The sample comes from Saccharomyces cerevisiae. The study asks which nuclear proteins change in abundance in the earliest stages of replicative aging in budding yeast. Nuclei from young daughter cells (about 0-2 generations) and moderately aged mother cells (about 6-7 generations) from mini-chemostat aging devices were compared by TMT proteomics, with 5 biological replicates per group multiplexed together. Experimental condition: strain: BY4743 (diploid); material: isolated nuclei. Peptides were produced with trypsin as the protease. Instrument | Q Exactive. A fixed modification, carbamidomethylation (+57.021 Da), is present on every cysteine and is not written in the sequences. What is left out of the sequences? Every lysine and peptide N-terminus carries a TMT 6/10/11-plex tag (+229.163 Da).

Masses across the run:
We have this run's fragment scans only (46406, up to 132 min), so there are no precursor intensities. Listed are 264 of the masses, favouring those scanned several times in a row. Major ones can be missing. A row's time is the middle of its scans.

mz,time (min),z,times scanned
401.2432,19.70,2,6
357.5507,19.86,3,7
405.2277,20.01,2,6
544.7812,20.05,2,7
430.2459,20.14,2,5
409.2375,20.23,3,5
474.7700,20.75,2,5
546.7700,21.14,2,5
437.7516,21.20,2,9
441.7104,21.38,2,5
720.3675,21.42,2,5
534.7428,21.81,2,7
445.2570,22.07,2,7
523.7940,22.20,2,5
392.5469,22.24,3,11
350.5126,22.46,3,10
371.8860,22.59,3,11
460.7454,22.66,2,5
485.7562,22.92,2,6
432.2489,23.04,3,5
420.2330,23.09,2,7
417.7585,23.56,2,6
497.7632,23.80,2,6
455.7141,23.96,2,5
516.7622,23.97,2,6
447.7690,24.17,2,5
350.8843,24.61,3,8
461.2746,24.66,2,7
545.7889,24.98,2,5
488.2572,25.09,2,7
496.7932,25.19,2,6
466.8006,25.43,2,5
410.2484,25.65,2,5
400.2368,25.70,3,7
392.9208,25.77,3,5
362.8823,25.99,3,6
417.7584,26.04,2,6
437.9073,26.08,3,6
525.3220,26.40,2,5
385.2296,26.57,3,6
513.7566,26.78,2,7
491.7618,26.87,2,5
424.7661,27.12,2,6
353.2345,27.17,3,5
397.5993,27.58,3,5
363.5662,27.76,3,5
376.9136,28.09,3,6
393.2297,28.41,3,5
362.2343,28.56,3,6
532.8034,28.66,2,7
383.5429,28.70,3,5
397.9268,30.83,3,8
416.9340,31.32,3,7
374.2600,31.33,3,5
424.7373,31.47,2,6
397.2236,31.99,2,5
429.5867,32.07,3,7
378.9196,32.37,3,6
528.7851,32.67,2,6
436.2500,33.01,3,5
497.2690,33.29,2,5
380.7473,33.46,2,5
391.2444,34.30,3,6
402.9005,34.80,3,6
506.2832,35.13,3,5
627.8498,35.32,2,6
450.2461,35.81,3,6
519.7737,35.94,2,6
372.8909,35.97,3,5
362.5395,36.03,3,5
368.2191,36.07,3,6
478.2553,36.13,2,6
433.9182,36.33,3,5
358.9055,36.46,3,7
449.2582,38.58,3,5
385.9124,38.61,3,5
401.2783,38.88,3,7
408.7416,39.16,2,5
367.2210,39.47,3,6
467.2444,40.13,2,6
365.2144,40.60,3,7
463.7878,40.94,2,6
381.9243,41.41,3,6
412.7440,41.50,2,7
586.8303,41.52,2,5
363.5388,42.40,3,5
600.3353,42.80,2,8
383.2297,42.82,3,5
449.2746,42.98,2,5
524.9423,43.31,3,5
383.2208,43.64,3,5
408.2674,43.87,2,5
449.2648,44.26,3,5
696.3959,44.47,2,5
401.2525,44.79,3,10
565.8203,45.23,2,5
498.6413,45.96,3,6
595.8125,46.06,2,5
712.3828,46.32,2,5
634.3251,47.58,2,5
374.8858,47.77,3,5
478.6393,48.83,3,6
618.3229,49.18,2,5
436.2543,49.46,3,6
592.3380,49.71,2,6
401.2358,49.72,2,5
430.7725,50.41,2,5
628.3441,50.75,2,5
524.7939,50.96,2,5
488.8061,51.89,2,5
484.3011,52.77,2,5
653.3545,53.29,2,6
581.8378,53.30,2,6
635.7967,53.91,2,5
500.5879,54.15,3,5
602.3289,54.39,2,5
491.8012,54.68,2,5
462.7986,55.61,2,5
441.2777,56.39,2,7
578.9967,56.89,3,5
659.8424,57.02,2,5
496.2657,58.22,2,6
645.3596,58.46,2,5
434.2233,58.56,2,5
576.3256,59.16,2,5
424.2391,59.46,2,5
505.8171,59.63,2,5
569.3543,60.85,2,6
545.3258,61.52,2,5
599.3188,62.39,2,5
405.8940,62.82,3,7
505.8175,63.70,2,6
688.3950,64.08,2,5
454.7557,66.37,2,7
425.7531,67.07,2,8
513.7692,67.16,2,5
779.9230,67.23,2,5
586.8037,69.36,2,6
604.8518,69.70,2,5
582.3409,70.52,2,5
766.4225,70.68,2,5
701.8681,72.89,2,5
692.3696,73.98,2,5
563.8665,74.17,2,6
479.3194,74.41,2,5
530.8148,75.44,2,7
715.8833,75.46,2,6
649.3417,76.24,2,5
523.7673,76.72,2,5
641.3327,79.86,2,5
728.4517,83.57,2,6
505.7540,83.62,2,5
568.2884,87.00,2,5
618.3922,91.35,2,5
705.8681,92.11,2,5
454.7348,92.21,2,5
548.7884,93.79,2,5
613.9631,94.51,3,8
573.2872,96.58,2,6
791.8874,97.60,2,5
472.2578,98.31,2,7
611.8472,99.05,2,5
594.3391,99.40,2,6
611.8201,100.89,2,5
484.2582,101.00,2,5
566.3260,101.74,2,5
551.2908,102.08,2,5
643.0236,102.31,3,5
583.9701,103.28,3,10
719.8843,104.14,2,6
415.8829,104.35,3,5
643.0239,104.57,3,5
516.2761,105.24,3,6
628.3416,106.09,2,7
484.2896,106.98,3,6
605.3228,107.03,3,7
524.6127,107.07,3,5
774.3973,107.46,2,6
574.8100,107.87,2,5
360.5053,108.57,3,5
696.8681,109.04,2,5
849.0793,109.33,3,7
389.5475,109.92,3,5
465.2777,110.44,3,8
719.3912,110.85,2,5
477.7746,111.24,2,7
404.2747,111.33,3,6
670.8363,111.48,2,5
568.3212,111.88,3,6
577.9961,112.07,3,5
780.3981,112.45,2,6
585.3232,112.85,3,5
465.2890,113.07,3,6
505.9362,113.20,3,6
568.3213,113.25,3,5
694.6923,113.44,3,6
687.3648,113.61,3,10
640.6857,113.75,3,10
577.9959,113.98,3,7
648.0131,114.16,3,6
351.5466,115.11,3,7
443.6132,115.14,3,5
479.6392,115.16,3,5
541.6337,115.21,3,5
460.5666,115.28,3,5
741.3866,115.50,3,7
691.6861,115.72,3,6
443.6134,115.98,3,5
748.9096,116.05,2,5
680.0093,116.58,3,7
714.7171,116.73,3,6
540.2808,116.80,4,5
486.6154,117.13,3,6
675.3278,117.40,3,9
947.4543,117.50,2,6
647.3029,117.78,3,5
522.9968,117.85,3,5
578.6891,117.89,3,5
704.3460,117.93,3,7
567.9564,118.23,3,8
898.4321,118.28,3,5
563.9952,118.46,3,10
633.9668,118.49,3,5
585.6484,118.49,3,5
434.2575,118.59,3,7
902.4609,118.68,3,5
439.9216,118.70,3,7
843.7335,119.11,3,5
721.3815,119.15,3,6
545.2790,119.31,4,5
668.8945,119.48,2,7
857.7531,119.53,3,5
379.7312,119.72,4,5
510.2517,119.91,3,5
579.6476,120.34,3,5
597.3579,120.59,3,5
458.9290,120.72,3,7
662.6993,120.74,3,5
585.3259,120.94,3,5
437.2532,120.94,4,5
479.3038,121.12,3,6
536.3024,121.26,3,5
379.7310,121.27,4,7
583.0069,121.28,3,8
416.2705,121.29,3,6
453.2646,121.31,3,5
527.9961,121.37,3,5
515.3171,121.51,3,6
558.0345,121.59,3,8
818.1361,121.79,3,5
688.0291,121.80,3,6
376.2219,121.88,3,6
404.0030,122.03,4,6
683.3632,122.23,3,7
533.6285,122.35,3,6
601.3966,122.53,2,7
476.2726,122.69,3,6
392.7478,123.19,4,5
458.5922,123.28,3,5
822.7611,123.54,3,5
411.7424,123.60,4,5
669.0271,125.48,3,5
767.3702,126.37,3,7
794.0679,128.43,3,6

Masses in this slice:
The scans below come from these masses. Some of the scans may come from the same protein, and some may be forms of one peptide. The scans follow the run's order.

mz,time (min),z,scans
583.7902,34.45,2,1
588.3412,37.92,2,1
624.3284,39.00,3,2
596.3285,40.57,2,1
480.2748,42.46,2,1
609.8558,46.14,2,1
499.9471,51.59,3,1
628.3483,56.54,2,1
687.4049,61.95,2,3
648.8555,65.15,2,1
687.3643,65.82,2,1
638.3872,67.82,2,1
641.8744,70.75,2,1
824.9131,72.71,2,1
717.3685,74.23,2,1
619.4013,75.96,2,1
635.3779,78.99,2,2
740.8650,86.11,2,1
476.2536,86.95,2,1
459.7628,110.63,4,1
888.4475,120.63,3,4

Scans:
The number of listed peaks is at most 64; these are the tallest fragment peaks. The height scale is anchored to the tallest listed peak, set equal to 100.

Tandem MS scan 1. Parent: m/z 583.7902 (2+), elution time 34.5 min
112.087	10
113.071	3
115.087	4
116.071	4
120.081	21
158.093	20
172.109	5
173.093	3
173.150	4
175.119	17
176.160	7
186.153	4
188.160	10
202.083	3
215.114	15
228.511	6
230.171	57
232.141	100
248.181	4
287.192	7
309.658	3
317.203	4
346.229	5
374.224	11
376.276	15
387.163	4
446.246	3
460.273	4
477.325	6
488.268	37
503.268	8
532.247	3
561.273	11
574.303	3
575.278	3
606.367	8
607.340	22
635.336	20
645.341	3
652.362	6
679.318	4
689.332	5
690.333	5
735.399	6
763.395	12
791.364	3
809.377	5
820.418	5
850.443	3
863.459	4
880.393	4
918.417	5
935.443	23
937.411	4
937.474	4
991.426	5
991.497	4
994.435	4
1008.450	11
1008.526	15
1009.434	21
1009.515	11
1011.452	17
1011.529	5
Likeliest peptide: GSNFQGDGR, high, 99%
Ion assignments: {"112.087": "imm R-NH3", "120.081": "imm F", "158.093": "y1-NH3", "175.119": "y1", "202.083": "internal SN", "215.114": "y2-NH3", "230.171": "intact tag", "232.141": "y2", "287.192": "b1", "346.229": "a2", "374.224": "b2", "387.163": "y4-NH3", "460.273": "a3", "488.268": "b3", "532.247": "y5", "575.278": "parent-NH3^2", "607.340": "a4", "635.336": "b4", "679.318": "y6", "735.399": "a5", "763.395": "b5", "820.418": "b6", "880.393": "y8", "918.417": "b7-NH3", "935.443": "b7"}

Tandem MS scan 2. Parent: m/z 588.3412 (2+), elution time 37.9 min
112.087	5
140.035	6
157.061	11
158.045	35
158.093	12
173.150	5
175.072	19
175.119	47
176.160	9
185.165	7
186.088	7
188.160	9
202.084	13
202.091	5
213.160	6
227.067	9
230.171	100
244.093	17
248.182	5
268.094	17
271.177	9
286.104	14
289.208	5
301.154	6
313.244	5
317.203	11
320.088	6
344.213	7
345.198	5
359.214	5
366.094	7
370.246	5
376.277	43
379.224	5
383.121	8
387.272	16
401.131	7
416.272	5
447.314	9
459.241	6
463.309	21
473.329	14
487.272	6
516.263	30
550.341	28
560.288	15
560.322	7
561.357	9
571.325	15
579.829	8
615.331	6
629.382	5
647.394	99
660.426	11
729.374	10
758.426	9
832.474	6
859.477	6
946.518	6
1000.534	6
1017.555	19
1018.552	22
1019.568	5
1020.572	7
Likeliest peptide: NGDVNAK, medium, 65%
Ion assignments: {"230.171": "intact tag", "344.213": "b1", "376.277": "y1", "379.224": "y5-H2O^2", "447.314": "y2", "516.263": "b3", "561.357": "y3", "579.829": "parent-NH3^2", "615.331": "b4", "660.426": "y4", "729.374": "b5", "758.426": "y5-NH3", "832.474": "y6"}

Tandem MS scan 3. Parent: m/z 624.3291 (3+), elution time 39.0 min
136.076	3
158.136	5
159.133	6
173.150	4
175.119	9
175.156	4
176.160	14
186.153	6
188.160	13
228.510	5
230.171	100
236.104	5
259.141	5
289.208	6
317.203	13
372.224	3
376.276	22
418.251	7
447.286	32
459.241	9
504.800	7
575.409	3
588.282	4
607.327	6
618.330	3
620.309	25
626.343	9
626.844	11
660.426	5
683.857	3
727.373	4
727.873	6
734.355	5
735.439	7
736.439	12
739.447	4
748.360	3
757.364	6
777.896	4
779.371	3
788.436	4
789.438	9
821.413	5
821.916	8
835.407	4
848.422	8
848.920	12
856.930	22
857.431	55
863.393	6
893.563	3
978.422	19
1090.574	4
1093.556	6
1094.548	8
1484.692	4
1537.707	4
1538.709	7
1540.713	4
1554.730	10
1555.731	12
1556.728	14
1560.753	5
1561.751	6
Likeliest peptide: STSDNEDCKK, high, 99%
Ion assignments: {"230.171": "intact tag", "289.208": "a1", "317.203": "b1", "376.276": "y1", "418.251": "b2", "447.286": "y3^2", "504.800": "y4^2", "618.330": "parent-H2O^3", "620.309": "b4", "626.343": "y6^2", "626.844": "y6^2 13C", "683.857": "y7^2", "727.373": "y8^2", "727.873": "y8^2 13C", "734.355": "b5", "748.360": "b9^2", "777.896": "y9^2", "863.393": "b6", "893.563": "y3", "978.422": "b7"}

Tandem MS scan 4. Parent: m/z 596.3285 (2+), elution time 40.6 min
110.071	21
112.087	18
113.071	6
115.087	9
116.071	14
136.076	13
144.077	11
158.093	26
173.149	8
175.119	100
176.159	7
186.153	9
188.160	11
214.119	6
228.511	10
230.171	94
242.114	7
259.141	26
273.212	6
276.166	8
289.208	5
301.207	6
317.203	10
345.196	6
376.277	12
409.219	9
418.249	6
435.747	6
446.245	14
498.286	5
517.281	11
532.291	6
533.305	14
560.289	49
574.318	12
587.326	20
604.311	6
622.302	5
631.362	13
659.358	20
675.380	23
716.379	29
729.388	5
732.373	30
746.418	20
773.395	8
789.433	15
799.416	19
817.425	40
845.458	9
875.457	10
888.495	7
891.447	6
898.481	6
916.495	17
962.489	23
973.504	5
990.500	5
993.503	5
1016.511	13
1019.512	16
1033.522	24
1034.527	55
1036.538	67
Likeliest peptide: ATDSQLATR, fairly high, 95%
Ion assignments: {"112.087": "imm R-NH3", "158.093": "y1-NH3", "175.119": "y1", "230.171": "intact tag", "259.141": "y2-NH3", "273.212": "a1", "276.166": "y2", "301.207": "b1", "517.281": "b3", "587.326": "parent-H2O^2", "604.311": "b4", "675.380": "y6", "732.373": "b5", "845.458": "b6", "888.495": "a7", "891.447": "y8", "898.481": "b7-H2O", "916.495": "b7"}
Another precursor seems to contribute: SENVGTVTR, charge 2, m/z 596.33; its peaks: b2 446.245, y5 533.305, b3 560.289, b4 659.358, b5 716.379, y7 746.418, b6 817.425, y8 875.457

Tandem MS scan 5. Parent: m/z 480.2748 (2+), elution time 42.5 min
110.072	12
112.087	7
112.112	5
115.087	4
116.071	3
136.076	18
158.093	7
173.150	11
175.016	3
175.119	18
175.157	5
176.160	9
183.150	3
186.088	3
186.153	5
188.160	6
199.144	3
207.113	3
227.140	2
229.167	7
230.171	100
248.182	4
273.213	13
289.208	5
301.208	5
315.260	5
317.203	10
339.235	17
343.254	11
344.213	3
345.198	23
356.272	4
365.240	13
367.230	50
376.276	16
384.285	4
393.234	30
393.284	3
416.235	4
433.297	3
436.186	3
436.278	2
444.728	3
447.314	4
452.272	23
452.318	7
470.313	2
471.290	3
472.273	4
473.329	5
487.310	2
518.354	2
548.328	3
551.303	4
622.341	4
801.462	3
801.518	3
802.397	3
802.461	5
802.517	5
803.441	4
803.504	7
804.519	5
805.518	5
Likeliest peptide: not identified

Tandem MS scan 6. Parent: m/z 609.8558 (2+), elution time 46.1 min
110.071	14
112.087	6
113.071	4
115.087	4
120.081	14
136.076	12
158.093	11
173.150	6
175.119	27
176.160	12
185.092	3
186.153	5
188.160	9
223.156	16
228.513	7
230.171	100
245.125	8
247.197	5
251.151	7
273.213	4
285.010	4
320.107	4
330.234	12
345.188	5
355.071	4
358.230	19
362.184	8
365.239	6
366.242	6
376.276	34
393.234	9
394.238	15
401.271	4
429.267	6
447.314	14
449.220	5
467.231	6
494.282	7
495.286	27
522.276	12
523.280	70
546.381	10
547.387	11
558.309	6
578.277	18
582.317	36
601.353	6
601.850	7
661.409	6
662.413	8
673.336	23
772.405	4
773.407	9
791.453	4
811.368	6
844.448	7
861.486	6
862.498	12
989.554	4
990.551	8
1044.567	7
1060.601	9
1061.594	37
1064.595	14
Likeliest peptide: QAEDVAK, high, 99%
Ion assignments: {"230.171": "intact tag", "330.234": "a1", "358.230": "b1", "376.276": "y1", "401.271": "a2", "429.267": "b2", "447.314": "y2", "546.381": "y3", "558.309": "b3", "661.409": "y4", "673.336": "b4", "772.405": "b5", "861.486": "y6"}

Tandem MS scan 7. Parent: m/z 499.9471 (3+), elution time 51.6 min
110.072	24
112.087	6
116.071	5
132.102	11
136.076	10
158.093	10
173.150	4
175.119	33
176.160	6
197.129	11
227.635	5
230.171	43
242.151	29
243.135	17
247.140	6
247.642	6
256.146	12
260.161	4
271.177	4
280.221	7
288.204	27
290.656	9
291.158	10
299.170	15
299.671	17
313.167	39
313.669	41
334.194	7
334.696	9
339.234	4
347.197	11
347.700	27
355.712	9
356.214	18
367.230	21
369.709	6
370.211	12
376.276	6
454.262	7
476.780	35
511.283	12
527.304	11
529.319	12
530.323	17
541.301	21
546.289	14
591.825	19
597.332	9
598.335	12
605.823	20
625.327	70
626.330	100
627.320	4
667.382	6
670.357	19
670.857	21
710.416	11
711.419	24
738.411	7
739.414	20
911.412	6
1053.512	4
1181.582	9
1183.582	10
Likeliest peptide: KYSDEELR, high, 99%
Ion assignments: {"112.087": "imm R-NH3", "136.076": "imm Y", "158.093": "y1-NH3", "175.119": "y1", "230.171": "intact tag", "271.177": "y2-NH3", "288.204": "y2", "476.780": "b4^2", "541.301": "b5^2", "546.289": "y4", "605.823": "b6^2", "911.412": "y7"}

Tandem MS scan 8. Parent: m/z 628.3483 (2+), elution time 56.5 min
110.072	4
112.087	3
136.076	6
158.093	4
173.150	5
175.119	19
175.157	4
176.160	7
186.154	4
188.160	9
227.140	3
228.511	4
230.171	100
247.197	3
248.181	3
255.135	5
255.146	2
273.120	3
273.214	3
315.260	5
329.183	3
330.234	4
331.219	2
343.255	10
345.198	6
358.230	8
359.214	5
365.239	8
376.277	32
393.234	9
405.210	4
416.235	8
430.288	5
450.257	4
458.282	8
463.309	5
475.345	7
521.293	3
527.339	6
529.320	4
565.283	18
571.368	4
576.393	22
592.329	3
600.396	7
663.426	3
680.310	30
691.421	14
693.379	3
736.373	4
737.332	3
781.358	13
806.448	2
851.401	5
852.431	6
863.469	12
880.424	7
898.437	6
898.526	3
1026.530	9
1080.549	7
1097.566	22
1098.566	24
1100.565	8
Likeliest peptide: YGDDTVK, high, 99%
Ion assignments: {"136.076": "imm Y", "230.171": "intact tag", "365.239": "a1", "376.277": "y1", "393.234": "b1", "450.257": "b2", "475.345": "y2", "565.283": "b3", "576.393": "y3", "680.310": "b4", "691.421": "y4", "781.358": "b5", "806.448": "y5", "852.431": "a6", "863.469": "y6", "880.424": "b6"}

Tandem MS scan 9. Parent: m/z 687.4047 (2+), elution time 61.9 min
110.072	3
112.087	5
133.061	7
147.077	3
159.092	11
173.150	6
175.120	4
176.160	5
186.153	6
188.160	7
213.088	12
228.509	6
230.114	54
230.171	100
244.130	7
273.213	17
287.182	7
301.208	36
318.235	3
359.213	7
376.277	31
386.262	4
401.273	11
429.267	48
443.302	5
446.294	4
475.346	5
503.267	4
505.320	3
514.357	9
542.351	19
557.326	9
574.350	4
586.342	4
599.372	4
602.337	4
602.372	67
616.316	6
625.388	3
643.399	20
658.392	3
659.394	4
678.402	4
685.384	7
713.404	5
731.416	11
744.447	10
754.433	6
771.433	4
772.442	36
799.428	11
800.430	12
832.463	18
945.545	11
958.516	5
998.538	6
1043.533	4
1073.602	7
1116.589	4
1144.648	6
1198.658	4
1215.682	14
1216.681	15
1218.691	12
Likeliest peptide: AQLTEPEK, high, 99%
Ion assignments: {"230.171": "intact tag", "273.213": "a1", "301.208": "b1", "376.277": "y1", "401.273": "a2", "429.267": "b2", "505.320": "y2", "514.357": "a3", "542.351": "b3", "602.372": "y3", "625.388": "b4-H2O", "643.399": "b4", "678.402": "parent-H2O^2", "713.404": "y4-H2O", "731.416": "y4", "744.447": "a5", "754.433": "b5-H2O", "772.442": "b5", "832.463": "y5", "945.545": "y6", "998.538": "b7", "1073.602": "y7"}

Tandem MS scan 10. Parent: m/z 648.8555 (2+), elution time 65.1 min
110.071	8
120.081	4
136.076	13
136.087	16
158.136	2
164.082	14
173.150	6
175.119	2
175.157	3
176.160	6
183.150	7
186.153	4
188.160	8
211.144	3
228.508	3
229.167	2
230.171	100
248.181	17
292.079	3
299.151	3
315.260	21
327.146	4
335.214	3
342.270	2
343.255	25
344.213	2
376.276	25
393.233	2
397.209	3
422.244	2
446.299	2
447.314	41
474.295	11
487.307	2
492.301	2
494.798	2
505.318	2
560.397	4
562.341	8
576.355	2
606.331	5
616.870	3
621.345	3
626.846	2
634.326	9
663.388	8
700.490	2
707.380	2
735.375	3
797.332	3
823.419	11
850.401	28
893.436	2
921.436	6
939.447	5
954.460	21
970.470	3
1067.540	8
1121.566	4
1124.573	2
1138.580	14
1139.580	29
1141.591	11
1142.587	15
Likeliest peptide: IMCTDAK, high, 99%
Ion assignments: {"230.171": "intact tag", "315.260": "a1", "343.255": "b1", "376.276": "y1", "446.299": "a2", "447.314": "y2", "474.295": "b2", "562.341": "y3", "606.331": "a3", "634.326": "b3", "663.388": "y4", "707.380": "a4", "735.375": "b4", "823.419": "y5", "850.401": "b5", "921.436": "b6", "954.460": "y6"}

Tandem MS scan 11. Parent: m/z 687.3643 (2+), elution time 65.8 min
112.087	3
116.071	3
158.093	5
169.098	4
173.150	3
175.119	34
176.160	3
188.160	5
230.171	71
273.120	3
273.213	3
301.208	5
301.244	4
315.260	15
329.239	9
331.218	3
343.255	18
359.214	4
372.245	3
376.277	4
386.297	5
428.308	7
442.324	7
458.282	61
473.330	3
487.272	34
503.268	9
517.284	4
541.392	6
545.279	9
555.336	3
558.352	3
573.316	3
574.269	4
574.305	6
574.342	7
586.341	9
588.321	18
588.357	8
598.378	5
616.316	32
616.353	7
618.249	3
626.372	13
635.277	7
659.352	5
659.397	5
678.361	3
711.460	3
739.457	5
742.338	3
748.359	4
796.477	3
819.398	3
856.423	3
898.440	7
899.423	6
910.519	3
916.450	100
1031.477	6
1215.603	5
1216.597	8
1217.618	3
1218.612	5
Likeliest peptide: LDPALGGGSSDR, high, 99%
Ion assignments: {"112.087": "imm R-NH3", "158.093": "y1-NH3", "169.098": "internal PA", "175.119": "y1", "230.171": "intact tag", "273.120": "y2-NH3", "315.260": "a1", "343.255": "b1", "458.282": "b2", "555.336": "b3", "598.378": "a4", "618.249": "y7-NH3", "626.372": "b4", "635.277": "y7", "678.361": "parent-H2O^2", "711.460": "a5", "739.457": "b5", "748.359": "y8", "796.477": "b6", "819.398": "y9", "898.440": "y10-H2O", "899.423": "y10-NH3", "910.519": "b8", "916.450": "y10", "1031.477": "y11"}

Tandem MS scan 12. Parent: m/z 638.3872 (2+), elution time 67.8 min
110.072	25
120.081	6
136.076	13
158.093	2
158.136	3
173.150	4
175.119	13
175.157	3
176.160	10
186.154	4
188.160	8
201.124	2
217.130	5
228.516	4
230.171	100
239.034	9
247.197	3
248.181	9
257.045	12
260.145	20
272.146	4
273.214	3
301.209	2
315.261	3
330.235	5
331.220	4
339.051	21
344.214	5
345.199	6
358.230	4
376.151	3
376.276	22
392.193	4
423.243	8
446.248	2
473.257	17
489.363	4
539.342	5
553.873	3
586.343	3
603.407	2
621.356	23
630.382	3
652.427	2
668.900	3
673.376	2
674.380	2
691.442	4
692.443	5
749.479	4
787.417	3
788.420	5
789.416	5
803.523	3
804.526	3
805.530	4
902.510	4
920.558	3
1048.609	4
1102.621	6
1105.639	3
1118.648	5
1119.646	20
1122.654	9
Likeliest peptide: QDISNLK, fairly high, 90%
Ion assignments: {"230.171": "intact tag", "330.235": "a1", "358.230": "b1", "376.276": "y1", "473.257": "b2", "489.363": "y2", "586.343": "b3", "603.407": "y3", "673.376": "b4", "787.417": "b5", "803.523": "y5"}

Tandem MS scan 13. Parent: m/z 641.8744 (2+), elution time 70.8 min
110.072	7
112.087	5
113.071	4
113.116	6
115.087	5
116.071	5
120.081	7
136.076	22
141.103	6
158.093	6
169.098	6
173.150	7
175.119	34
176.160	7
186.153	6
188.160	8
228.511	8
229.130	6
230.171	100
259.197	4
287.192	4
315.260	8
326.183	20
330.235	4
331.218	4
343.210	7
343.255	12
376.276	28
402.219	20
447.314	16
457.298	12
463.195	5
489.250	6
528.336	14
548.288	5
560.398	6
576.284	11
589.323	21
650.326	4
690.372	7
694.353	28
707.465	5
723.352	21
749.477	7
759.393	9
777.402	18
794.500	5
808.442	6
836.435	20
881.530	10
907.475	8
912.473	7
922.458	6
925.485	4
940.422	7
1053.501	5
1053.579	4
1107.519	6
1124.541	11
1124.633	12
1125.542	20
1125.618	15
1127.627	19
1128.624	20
Likeliest peptide: GDSSFIAK, high, 99%
Ion assignments: {"120.081": "imm F", "230.171": "intact tag", "259.197": "a1", "287.192": "b1", "376.276": "y1", "402.219": "b2", "447.314": "y2", "489.250": "b3", "548.288": "a4", "560.398": "y3", "576.284": "b4", "707.465": "y4", "723.352": "b5", "794.500": "y5", "808.442": "a6", "836.435": "b6", "881.530": "y6", "907.475": "b7"}

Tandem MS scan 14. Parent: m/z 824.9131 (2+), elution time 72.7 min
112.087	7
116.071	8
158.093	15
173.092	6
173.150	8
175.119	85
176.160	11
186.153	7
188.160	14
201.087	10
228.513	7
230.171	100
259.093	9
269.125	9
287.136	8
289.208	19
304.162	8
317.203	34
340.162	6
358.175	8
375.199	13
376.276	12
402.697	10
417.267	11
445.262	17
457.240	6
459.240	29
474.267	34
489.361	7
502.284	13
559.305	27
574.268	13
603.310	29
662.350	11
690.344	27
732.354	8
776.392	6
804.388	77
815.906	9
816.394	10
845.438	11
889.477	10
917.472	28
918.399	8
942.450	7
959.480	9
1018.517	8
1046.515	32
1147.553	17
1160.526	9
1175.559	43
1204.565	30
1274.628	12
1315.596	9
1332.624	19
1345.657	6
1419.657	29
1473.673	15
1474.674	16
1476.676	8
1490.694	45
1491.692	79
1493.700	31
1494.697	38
Likeliest peptide: SQGGMNIEEVAER, high, 99%
Ion assignments: {"112.087": "imm R-NH3", "158.093": "y1-NH3", "173.092": "internal AE-CO", "175.119": "y1", "201.087": "internal AE", "230.171": "intact tag", "259.093": "internal EE", "287.136": "y2-NH3", "289.208": "a1", "304.162": "y2", "317.203": "b1", "358.175": "y3-NH3", "375.199": "y3", "417.267": "a2", "445.262": "b2", "457.240": "y4-NH3", "474.267": "y4", "502.284": "b3", "559.305": "b4", "603.310": "y5", "662.350": "a5", "690.344": "b5", "732.354": "y6", "776.392": "a6", "804.388": "b6", "815.906": "parent-H2O^2", "816.394": "parent-NH3^2", "845.438": "y7", "889.477": "a7", "917.472": "b7", "942.450": "y8-NH3", "959.480": "y8", "1018.517": "a8", "1046.515": "b8", "1147.553": "y10", "1175.559": "b9", "1204.565": "y11", "1274.628": "b10", "1315.596": "y12-NH3", "1332.624": "y12", "1345.657": "b11"}

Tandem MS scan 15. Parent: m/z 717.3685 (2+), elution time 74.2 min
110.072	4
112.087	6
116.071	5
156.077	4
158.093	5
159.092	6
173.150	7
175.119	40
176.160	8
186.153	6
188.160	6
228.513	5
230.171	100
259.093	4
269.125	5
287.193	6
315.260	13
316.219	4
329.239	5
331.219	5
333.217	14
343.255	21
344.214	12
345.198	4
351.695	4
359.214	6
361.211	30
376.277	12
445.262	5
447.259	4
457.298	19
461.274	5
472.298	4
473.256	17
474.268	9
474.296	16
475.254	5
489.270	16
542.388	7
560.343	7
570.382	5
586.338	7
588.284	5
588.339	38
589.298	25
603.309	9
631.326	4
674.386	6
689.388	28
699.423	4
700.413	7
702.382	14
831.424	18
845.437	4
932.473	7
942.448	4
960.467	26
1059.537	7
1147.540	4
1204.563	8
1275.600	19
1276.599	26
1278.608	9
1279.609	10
Against scan 14, this peptide measures about 215.09 Da lighter. The peaks in common include scan 14's y1, y4, y5, y7 and y10. Moved by the same mass: that scan's b3 to 287.193 (b1 here), b4 to 344.214 (b2 here), b5 to 475.254 (b3 here), b6 to 589.298 (b4 here), b7 to 702.382 (b5 here).
Likeliest peptide: GGMNIEEVAER, high, 99%
Ion assignments: {"112.087": "imm R-NH3", "158.093": "y1-NH3", "175.119": "y1", "230.171": "intact tag", "287.193": "b1", "316.219": "a2", "344.214": "b2", "447.259": "a3", "474.268": "y4", "475.254": "b3", "589.298": "b4", "603.309": "y5", "674.386": "a5", "702.382": "b5", "831.424": "b6", "845.437": "y7", "932.473": "a7", "942.448": "b7-H2O", "960.467": "b7", "1059.537": "b8", "1147.540": "y10"}

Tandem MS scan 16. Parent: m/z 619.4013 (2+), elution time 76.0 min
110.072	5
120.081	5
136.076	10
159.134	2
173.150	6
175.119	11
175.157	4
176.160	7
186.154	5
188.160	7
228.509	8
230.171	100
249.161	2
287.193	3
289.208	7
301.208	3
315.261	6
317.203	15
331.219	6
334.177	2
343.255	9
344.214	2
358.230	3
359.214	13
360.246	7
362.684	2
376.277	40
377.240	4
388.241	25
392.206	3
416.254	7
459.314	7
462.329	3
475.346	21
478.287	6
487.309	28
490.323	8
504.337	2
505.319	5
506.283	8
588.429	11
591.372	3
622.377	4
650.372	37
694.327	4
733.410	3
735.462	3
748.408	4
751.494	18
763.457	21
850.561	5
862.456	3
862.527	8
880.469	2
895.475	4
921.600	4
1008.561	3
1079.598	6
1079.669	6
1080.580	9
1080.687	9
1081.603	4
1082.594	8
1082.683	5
Likeliest peptide: SAVYIVK, high, 99%
Ion assignments: {"136.076": "imm Y", "230.171": "intact tag", "289.208": "a1", "317.203": "b1", "334.177": "internal AVY", "360.246": "a2", "376.277": "y1", "388.241": "b2", "459.314": "a3", "475.346": "y2", "487.309": "b3", "588.429": "y3", "622.377": "a4", "650.372": "b4", "735.462": "a5", "751.494": "y4", "763.457": "b5", "850.561": "y5", "862.527": "b6", "921.600": "y6"}

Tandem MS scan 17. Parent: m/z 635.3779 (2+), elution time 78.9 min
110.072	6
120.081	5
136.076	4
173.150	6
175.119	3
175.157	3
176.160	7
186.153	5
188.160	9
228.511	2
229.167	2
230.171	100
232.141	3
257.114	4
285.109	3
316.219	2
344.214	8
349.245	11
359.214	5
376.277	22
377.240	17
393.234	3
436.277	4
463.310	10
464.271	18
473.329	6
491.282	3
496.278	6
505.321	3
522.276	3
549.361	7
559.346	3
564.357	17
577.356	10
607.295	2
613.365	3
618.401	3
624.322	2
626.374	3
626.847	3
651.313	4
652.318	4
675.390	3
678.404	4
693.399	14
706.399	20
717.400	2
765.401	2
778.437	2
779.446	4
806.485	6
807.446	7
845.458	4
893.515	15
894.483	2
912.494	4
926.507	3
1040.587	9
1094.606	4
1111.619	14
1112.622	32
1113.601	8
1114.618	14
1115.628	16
Likeliest peptide: FSIETSK, high, 99%
Ion assignments: {"120.081": "imm F", "230.171": "intact tag", "349.245": "a1", "376.277": "y1", "377.240": "b1", "436.277": "a2", "463.310": "y2", "464.271": "b2", "549.361": "a3", "559.346": "b3-H2O", "564.357": "y3", "577.356": "b3", "626.374": "parent-H2O^2", "675.390": "y4-H2O", "678.404": "a4", "693.399": "y4", "706.399": "b4", "806.485": "y5", "807.446": "b5", "893.515": "y6", "894.483": "b6"}

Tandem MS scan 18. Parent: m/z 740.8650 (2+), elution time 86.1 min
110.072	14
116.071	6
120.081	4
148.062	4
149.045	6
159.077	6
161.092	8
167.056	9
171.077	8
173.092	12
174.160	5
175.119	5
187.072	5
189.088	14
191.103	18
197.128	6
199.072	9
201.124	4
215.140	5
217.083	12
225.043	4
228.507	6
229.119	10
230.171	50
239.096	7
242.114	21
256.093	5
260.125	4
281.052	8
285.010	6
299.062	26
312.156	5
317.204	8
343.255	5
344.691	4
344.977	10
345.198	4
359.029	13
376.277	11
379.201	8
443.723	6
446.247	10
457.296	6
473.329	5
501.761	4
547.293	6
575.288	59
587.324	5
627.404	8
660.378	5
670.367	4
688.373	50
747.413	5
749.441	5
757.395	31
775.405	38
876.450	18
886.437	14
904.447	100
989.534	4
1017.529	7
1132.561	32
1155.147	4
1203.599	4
Likeliest peptide: SEELSEIDASTA, high, 99%
Ion assignments: {"159.077": "internal AS", "161.092": "internal ST-CO", "171.077": "internal ST-H2O", "173.092": "y2-H2O", "187.072": "internal DA", "189.088": "internal ST", "191.103": "y2", "199.072": "internal SE-H2O", "201.124": "internal LS", "217.083": "internal SE", "229.119": "internal ID", "230.171": "intact tag", "260.125": "y3-H2O", "317.204": "b1", "446.247": "b2", "547.293": "a3", "575.288": "b3", "660.378": "a4", "670.367": "b4-H2O", "688.373": "b4", "747.413": "a5", "757.395": "b5-H2O", "775.405": "b5", "876.450": "a6", "886.437": "b6-H2O", "904.447": "b6", "989.534": "a7", "1017.529": "b7", "1132.561": "b8", "1203.599": "b9"}

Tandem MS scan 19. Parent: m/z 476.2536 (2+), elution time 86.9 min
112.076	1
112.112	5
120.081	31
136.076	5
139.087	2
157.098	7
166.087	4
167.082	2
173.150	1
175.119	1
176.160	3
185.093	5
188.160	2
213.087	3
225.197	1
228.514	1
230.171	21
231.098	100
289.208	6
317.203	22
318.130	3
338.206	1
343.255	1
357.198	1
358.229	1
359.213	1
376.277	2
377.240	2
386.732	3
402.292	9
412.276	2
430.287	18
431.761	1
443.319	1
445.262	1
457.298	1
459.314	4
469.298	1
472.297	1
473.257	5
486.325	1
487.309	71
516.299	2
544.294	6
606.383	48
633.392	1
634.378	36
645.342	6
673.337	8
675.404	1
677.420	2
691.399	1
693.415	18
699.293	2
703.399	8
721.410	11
Likeliest peptide: SLGFSPD, fairly high, 95%
Ion assignments: {"120.081": "imm F", "157.098": "internal SP-CO", "167.082": "internal SP-H2O", "185.093": "internal SP", "213.087": "y2-H2O", "230.171": "intact tag", "231.098": "y2", "289.208": "a1", "317.203": "b1", "318.130": "y3", "402.292": "a2", "412.276": "b2-H2O", "430.287": "b2", "459.314": "a3", "469.298": "b3-H2O", "487.309": "b3", "606.383": "a4", "634.378": "b4", "693.415": "a5", "703.399": "b5-H2O", "721.410": "b5"}

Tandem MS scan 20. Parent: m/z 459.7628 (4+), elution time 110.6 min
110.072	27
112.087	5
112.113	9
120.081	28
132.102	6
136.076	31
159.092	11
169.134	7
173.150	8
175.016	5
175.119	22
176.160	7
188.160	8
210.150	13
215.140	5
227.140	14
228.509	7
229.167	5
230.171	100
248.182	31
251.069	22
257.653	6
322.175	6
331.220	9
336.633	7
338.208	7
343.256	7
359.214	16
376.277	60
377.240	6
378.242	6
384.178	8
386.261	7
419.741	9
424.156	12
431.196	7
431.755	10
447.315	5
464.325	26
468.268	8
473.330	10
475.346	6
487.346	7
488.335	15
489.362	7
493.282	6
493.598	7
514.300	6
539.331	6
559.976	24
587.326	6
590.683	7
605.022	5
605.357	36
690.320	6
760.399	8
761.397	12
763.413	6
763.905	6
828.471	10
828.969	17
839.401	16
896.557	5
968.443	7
Likeliest peptide: no confident match

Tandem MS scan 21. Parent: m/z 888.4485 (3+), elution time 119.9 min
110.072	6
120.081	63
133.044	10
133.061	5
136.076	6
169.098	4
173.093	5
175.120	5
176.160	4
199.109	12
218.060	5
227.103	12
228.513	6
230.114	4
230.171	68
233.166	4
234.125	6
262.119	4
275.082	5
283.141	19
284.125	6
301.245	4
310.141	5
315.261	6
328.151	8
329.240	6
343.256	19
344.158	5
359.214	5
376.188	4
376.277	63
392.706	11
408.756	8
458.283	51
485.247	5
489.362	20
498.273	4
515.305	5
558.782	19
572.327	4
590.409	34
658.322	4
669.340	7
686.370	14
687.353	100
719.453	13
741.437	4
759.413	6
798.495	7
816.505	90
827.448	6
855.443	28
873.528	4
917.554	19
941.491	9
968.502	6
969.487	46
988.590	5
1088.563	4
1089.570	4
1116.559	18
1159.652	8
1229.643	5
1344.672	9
Likeliest peptide: LN(+0.98)GGDPANFLDCGGGATPETIK, high, 99%
Ion assignments: {"120.081": "imm F", "133.044": "imm C(cam)", "169.098": "internal PA", "173.093": "internal AT", "199.109": "internal TP", "218.060": "internal CG", "227.103": "internal PE", "230.114": "internal GAT", "230.171": "intact tag", "234.125": "internal NF-CO", "262.119": "internal NF", "275.082": "internal CGG", "283.141": "internal PAN", "284.125": "internal DPA", "310.141": "internal TPE-H2O", "315.261": "a1", "328.151": "internal TPE", "343.256": "b1", "376.188": "internal FLD", "376.277": "y1", "408.756": "y5^2", "458.283": "b2", "489.362": "y2", "498.273": "b3-NH3", "515.305": "b3", "572.327": "b4", "590.409": "y3", "658.322": "internal PANFLD", "669.340": "b5-H2O", "687.353": "b5", "719.453": "y4", "798.495": "y5-H2O", "816.505": "y5", "827.448": "a7", "855.443": "b7", "917.554": "y6", "941.491": "a8", "969.487": "b8", "988.590": "y7", "1088.563": "a9", "1089.570": "a9 13C", "1116.559": "b9", "1159.652": "y10", "1229.643": "b10", "1344.672": "b11"}

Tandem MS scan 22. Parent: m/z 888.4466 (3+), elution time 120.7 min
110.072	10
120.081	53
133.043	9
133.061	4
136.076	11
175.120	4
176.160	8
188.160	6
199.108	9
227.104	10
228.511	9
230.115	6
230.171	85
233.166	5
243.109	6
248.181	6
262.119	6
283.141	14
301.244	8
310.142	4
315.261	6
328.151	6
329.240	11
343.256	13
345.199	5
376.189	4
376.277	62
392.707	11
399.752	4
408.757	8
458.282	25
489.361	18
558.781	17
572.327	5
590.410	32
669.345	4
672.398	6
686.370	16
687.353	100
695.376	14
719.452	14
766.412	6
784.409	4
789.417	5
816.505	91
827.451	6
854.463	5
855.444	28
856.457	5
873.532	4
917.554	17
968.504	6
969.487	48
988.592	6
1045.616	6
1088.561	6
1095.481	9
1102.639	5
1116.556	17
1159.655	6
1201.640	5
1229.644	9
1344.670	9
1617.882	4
Same precursor as scan 21. The peaks in common include scan 21's y2, y3, y4, y5, y5^2, y6, y7 and y10.
Likeliest peptide: LN(+0.98)GGDPANFLDCGGGATPETIK, high, 99%
Ion assignments: {"120.081": "imm F", "133.043": "imm C(cam)", "199.108": "internal TP", "227.104": "internal PE", "230.115": "internal GAT", "230.171": "intact tag", "243.109": "internal GGGA", "262.119": "internal NF", "283.141": "internal PAN", "310.142": "internal TPE-H2O", "315.261": "a1", "328.151": "internal TPE", "343.256": "b1", "376.189": "internal FLD", "376.277": "y1", "399.752": "y5-H2O^2", "408.757": "y5^2", "458.282": "b2", "489.361": "y2", "572.327": "b4", "590.410": "y3", "669.345": "b5-H2O", "687.353": "b5", "719.452": "y4", "784.409": "b6", "816.505": "y5", "827.451": "a7", "855.444": "b7", "917.554": "y6", "969.487": "b8", "988.592": "y7", "1045.616": "y8", "1088.561": "a9", "1102.639": "y9", "1116.556": "b9", "1159.655": "y10", "1201.640": "a10", "1229.644": "b10", "1344.670": "b11"}

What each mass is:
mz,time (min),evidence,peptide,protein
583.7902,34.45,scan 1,GSNFQGDGR,TIF3
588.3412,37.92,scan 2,NGDVNAK (uncertain),"VMA13, if the peptide is right"
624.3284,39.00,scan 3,STSDNEDCKK,VMA13
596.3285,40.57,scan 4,ATDSQLATR,VMA13
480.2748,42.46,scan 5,not assigned,-
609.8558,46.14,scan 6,QAEDVAK,LSC2
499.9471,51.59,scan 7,KYSDEELR,VMA13
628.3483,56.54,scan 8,YGDDTVK,VMA13
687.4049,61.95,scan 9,AQLTEPEK,COX5A
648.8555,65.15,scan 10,IMCTDAK,LSC2
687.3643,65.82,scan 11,LDPALGGGSSDR,TIF3
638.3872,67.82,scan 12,QDISNLK,VMA13
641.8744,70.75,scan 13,GDSSFIAK,COX5A
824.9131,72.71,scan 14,SQGGMNIEEVAER,LSC2
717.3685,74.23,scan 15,GGMNIEEVAER,LSC2
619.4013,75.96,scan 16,SAVYIVK,LSC2
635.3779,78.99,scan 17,FSIETSK,LSC2
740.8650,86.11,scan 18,SEELSEIDASTA,VMA13
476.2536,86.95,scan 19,SLGFSPD,LSC2
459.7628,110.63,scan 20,not assigned,-
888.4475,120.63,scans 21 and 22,LN(+0.98)GGDPANFLDCGGGATPETIK,LSC2

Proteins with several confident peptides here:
- Scans 1 and 11: 2 peptides of Eukaryotic translation initiation factor 4B (TIF3, P34167). These scans cover residues 78-89 and 198-206 of its 436 residues.
- Scans 3, 4, 7, 8, 12 and 18: 6 peptides of V-type proton ATPase subunit H (VMA13, P41807). These scans cover residues 33-44, 85-94, 109-115, 221-229 and 329-343 of its 478 residues. Scan 2 may belong here too.
- Scans 6, 10, 14, 15, 16, 17, 19, 21 and 22: 8 peptides of Succinate--CoA ligase [ADP-forming] subunit beta, mitochondrial (LSC2, P53312). These scans cover residues 105-111, 131-137, 164-176, 184-190, 203-209, 249-255 and 318-339 of its 427 residues.
- Scans 9 and 13: 2 peptides of Cytochrome c oxidase subunit 5A, mitochondrial (COX5A, P00424). These scans cover residues 62-69 and 90-97 of its 153 residues.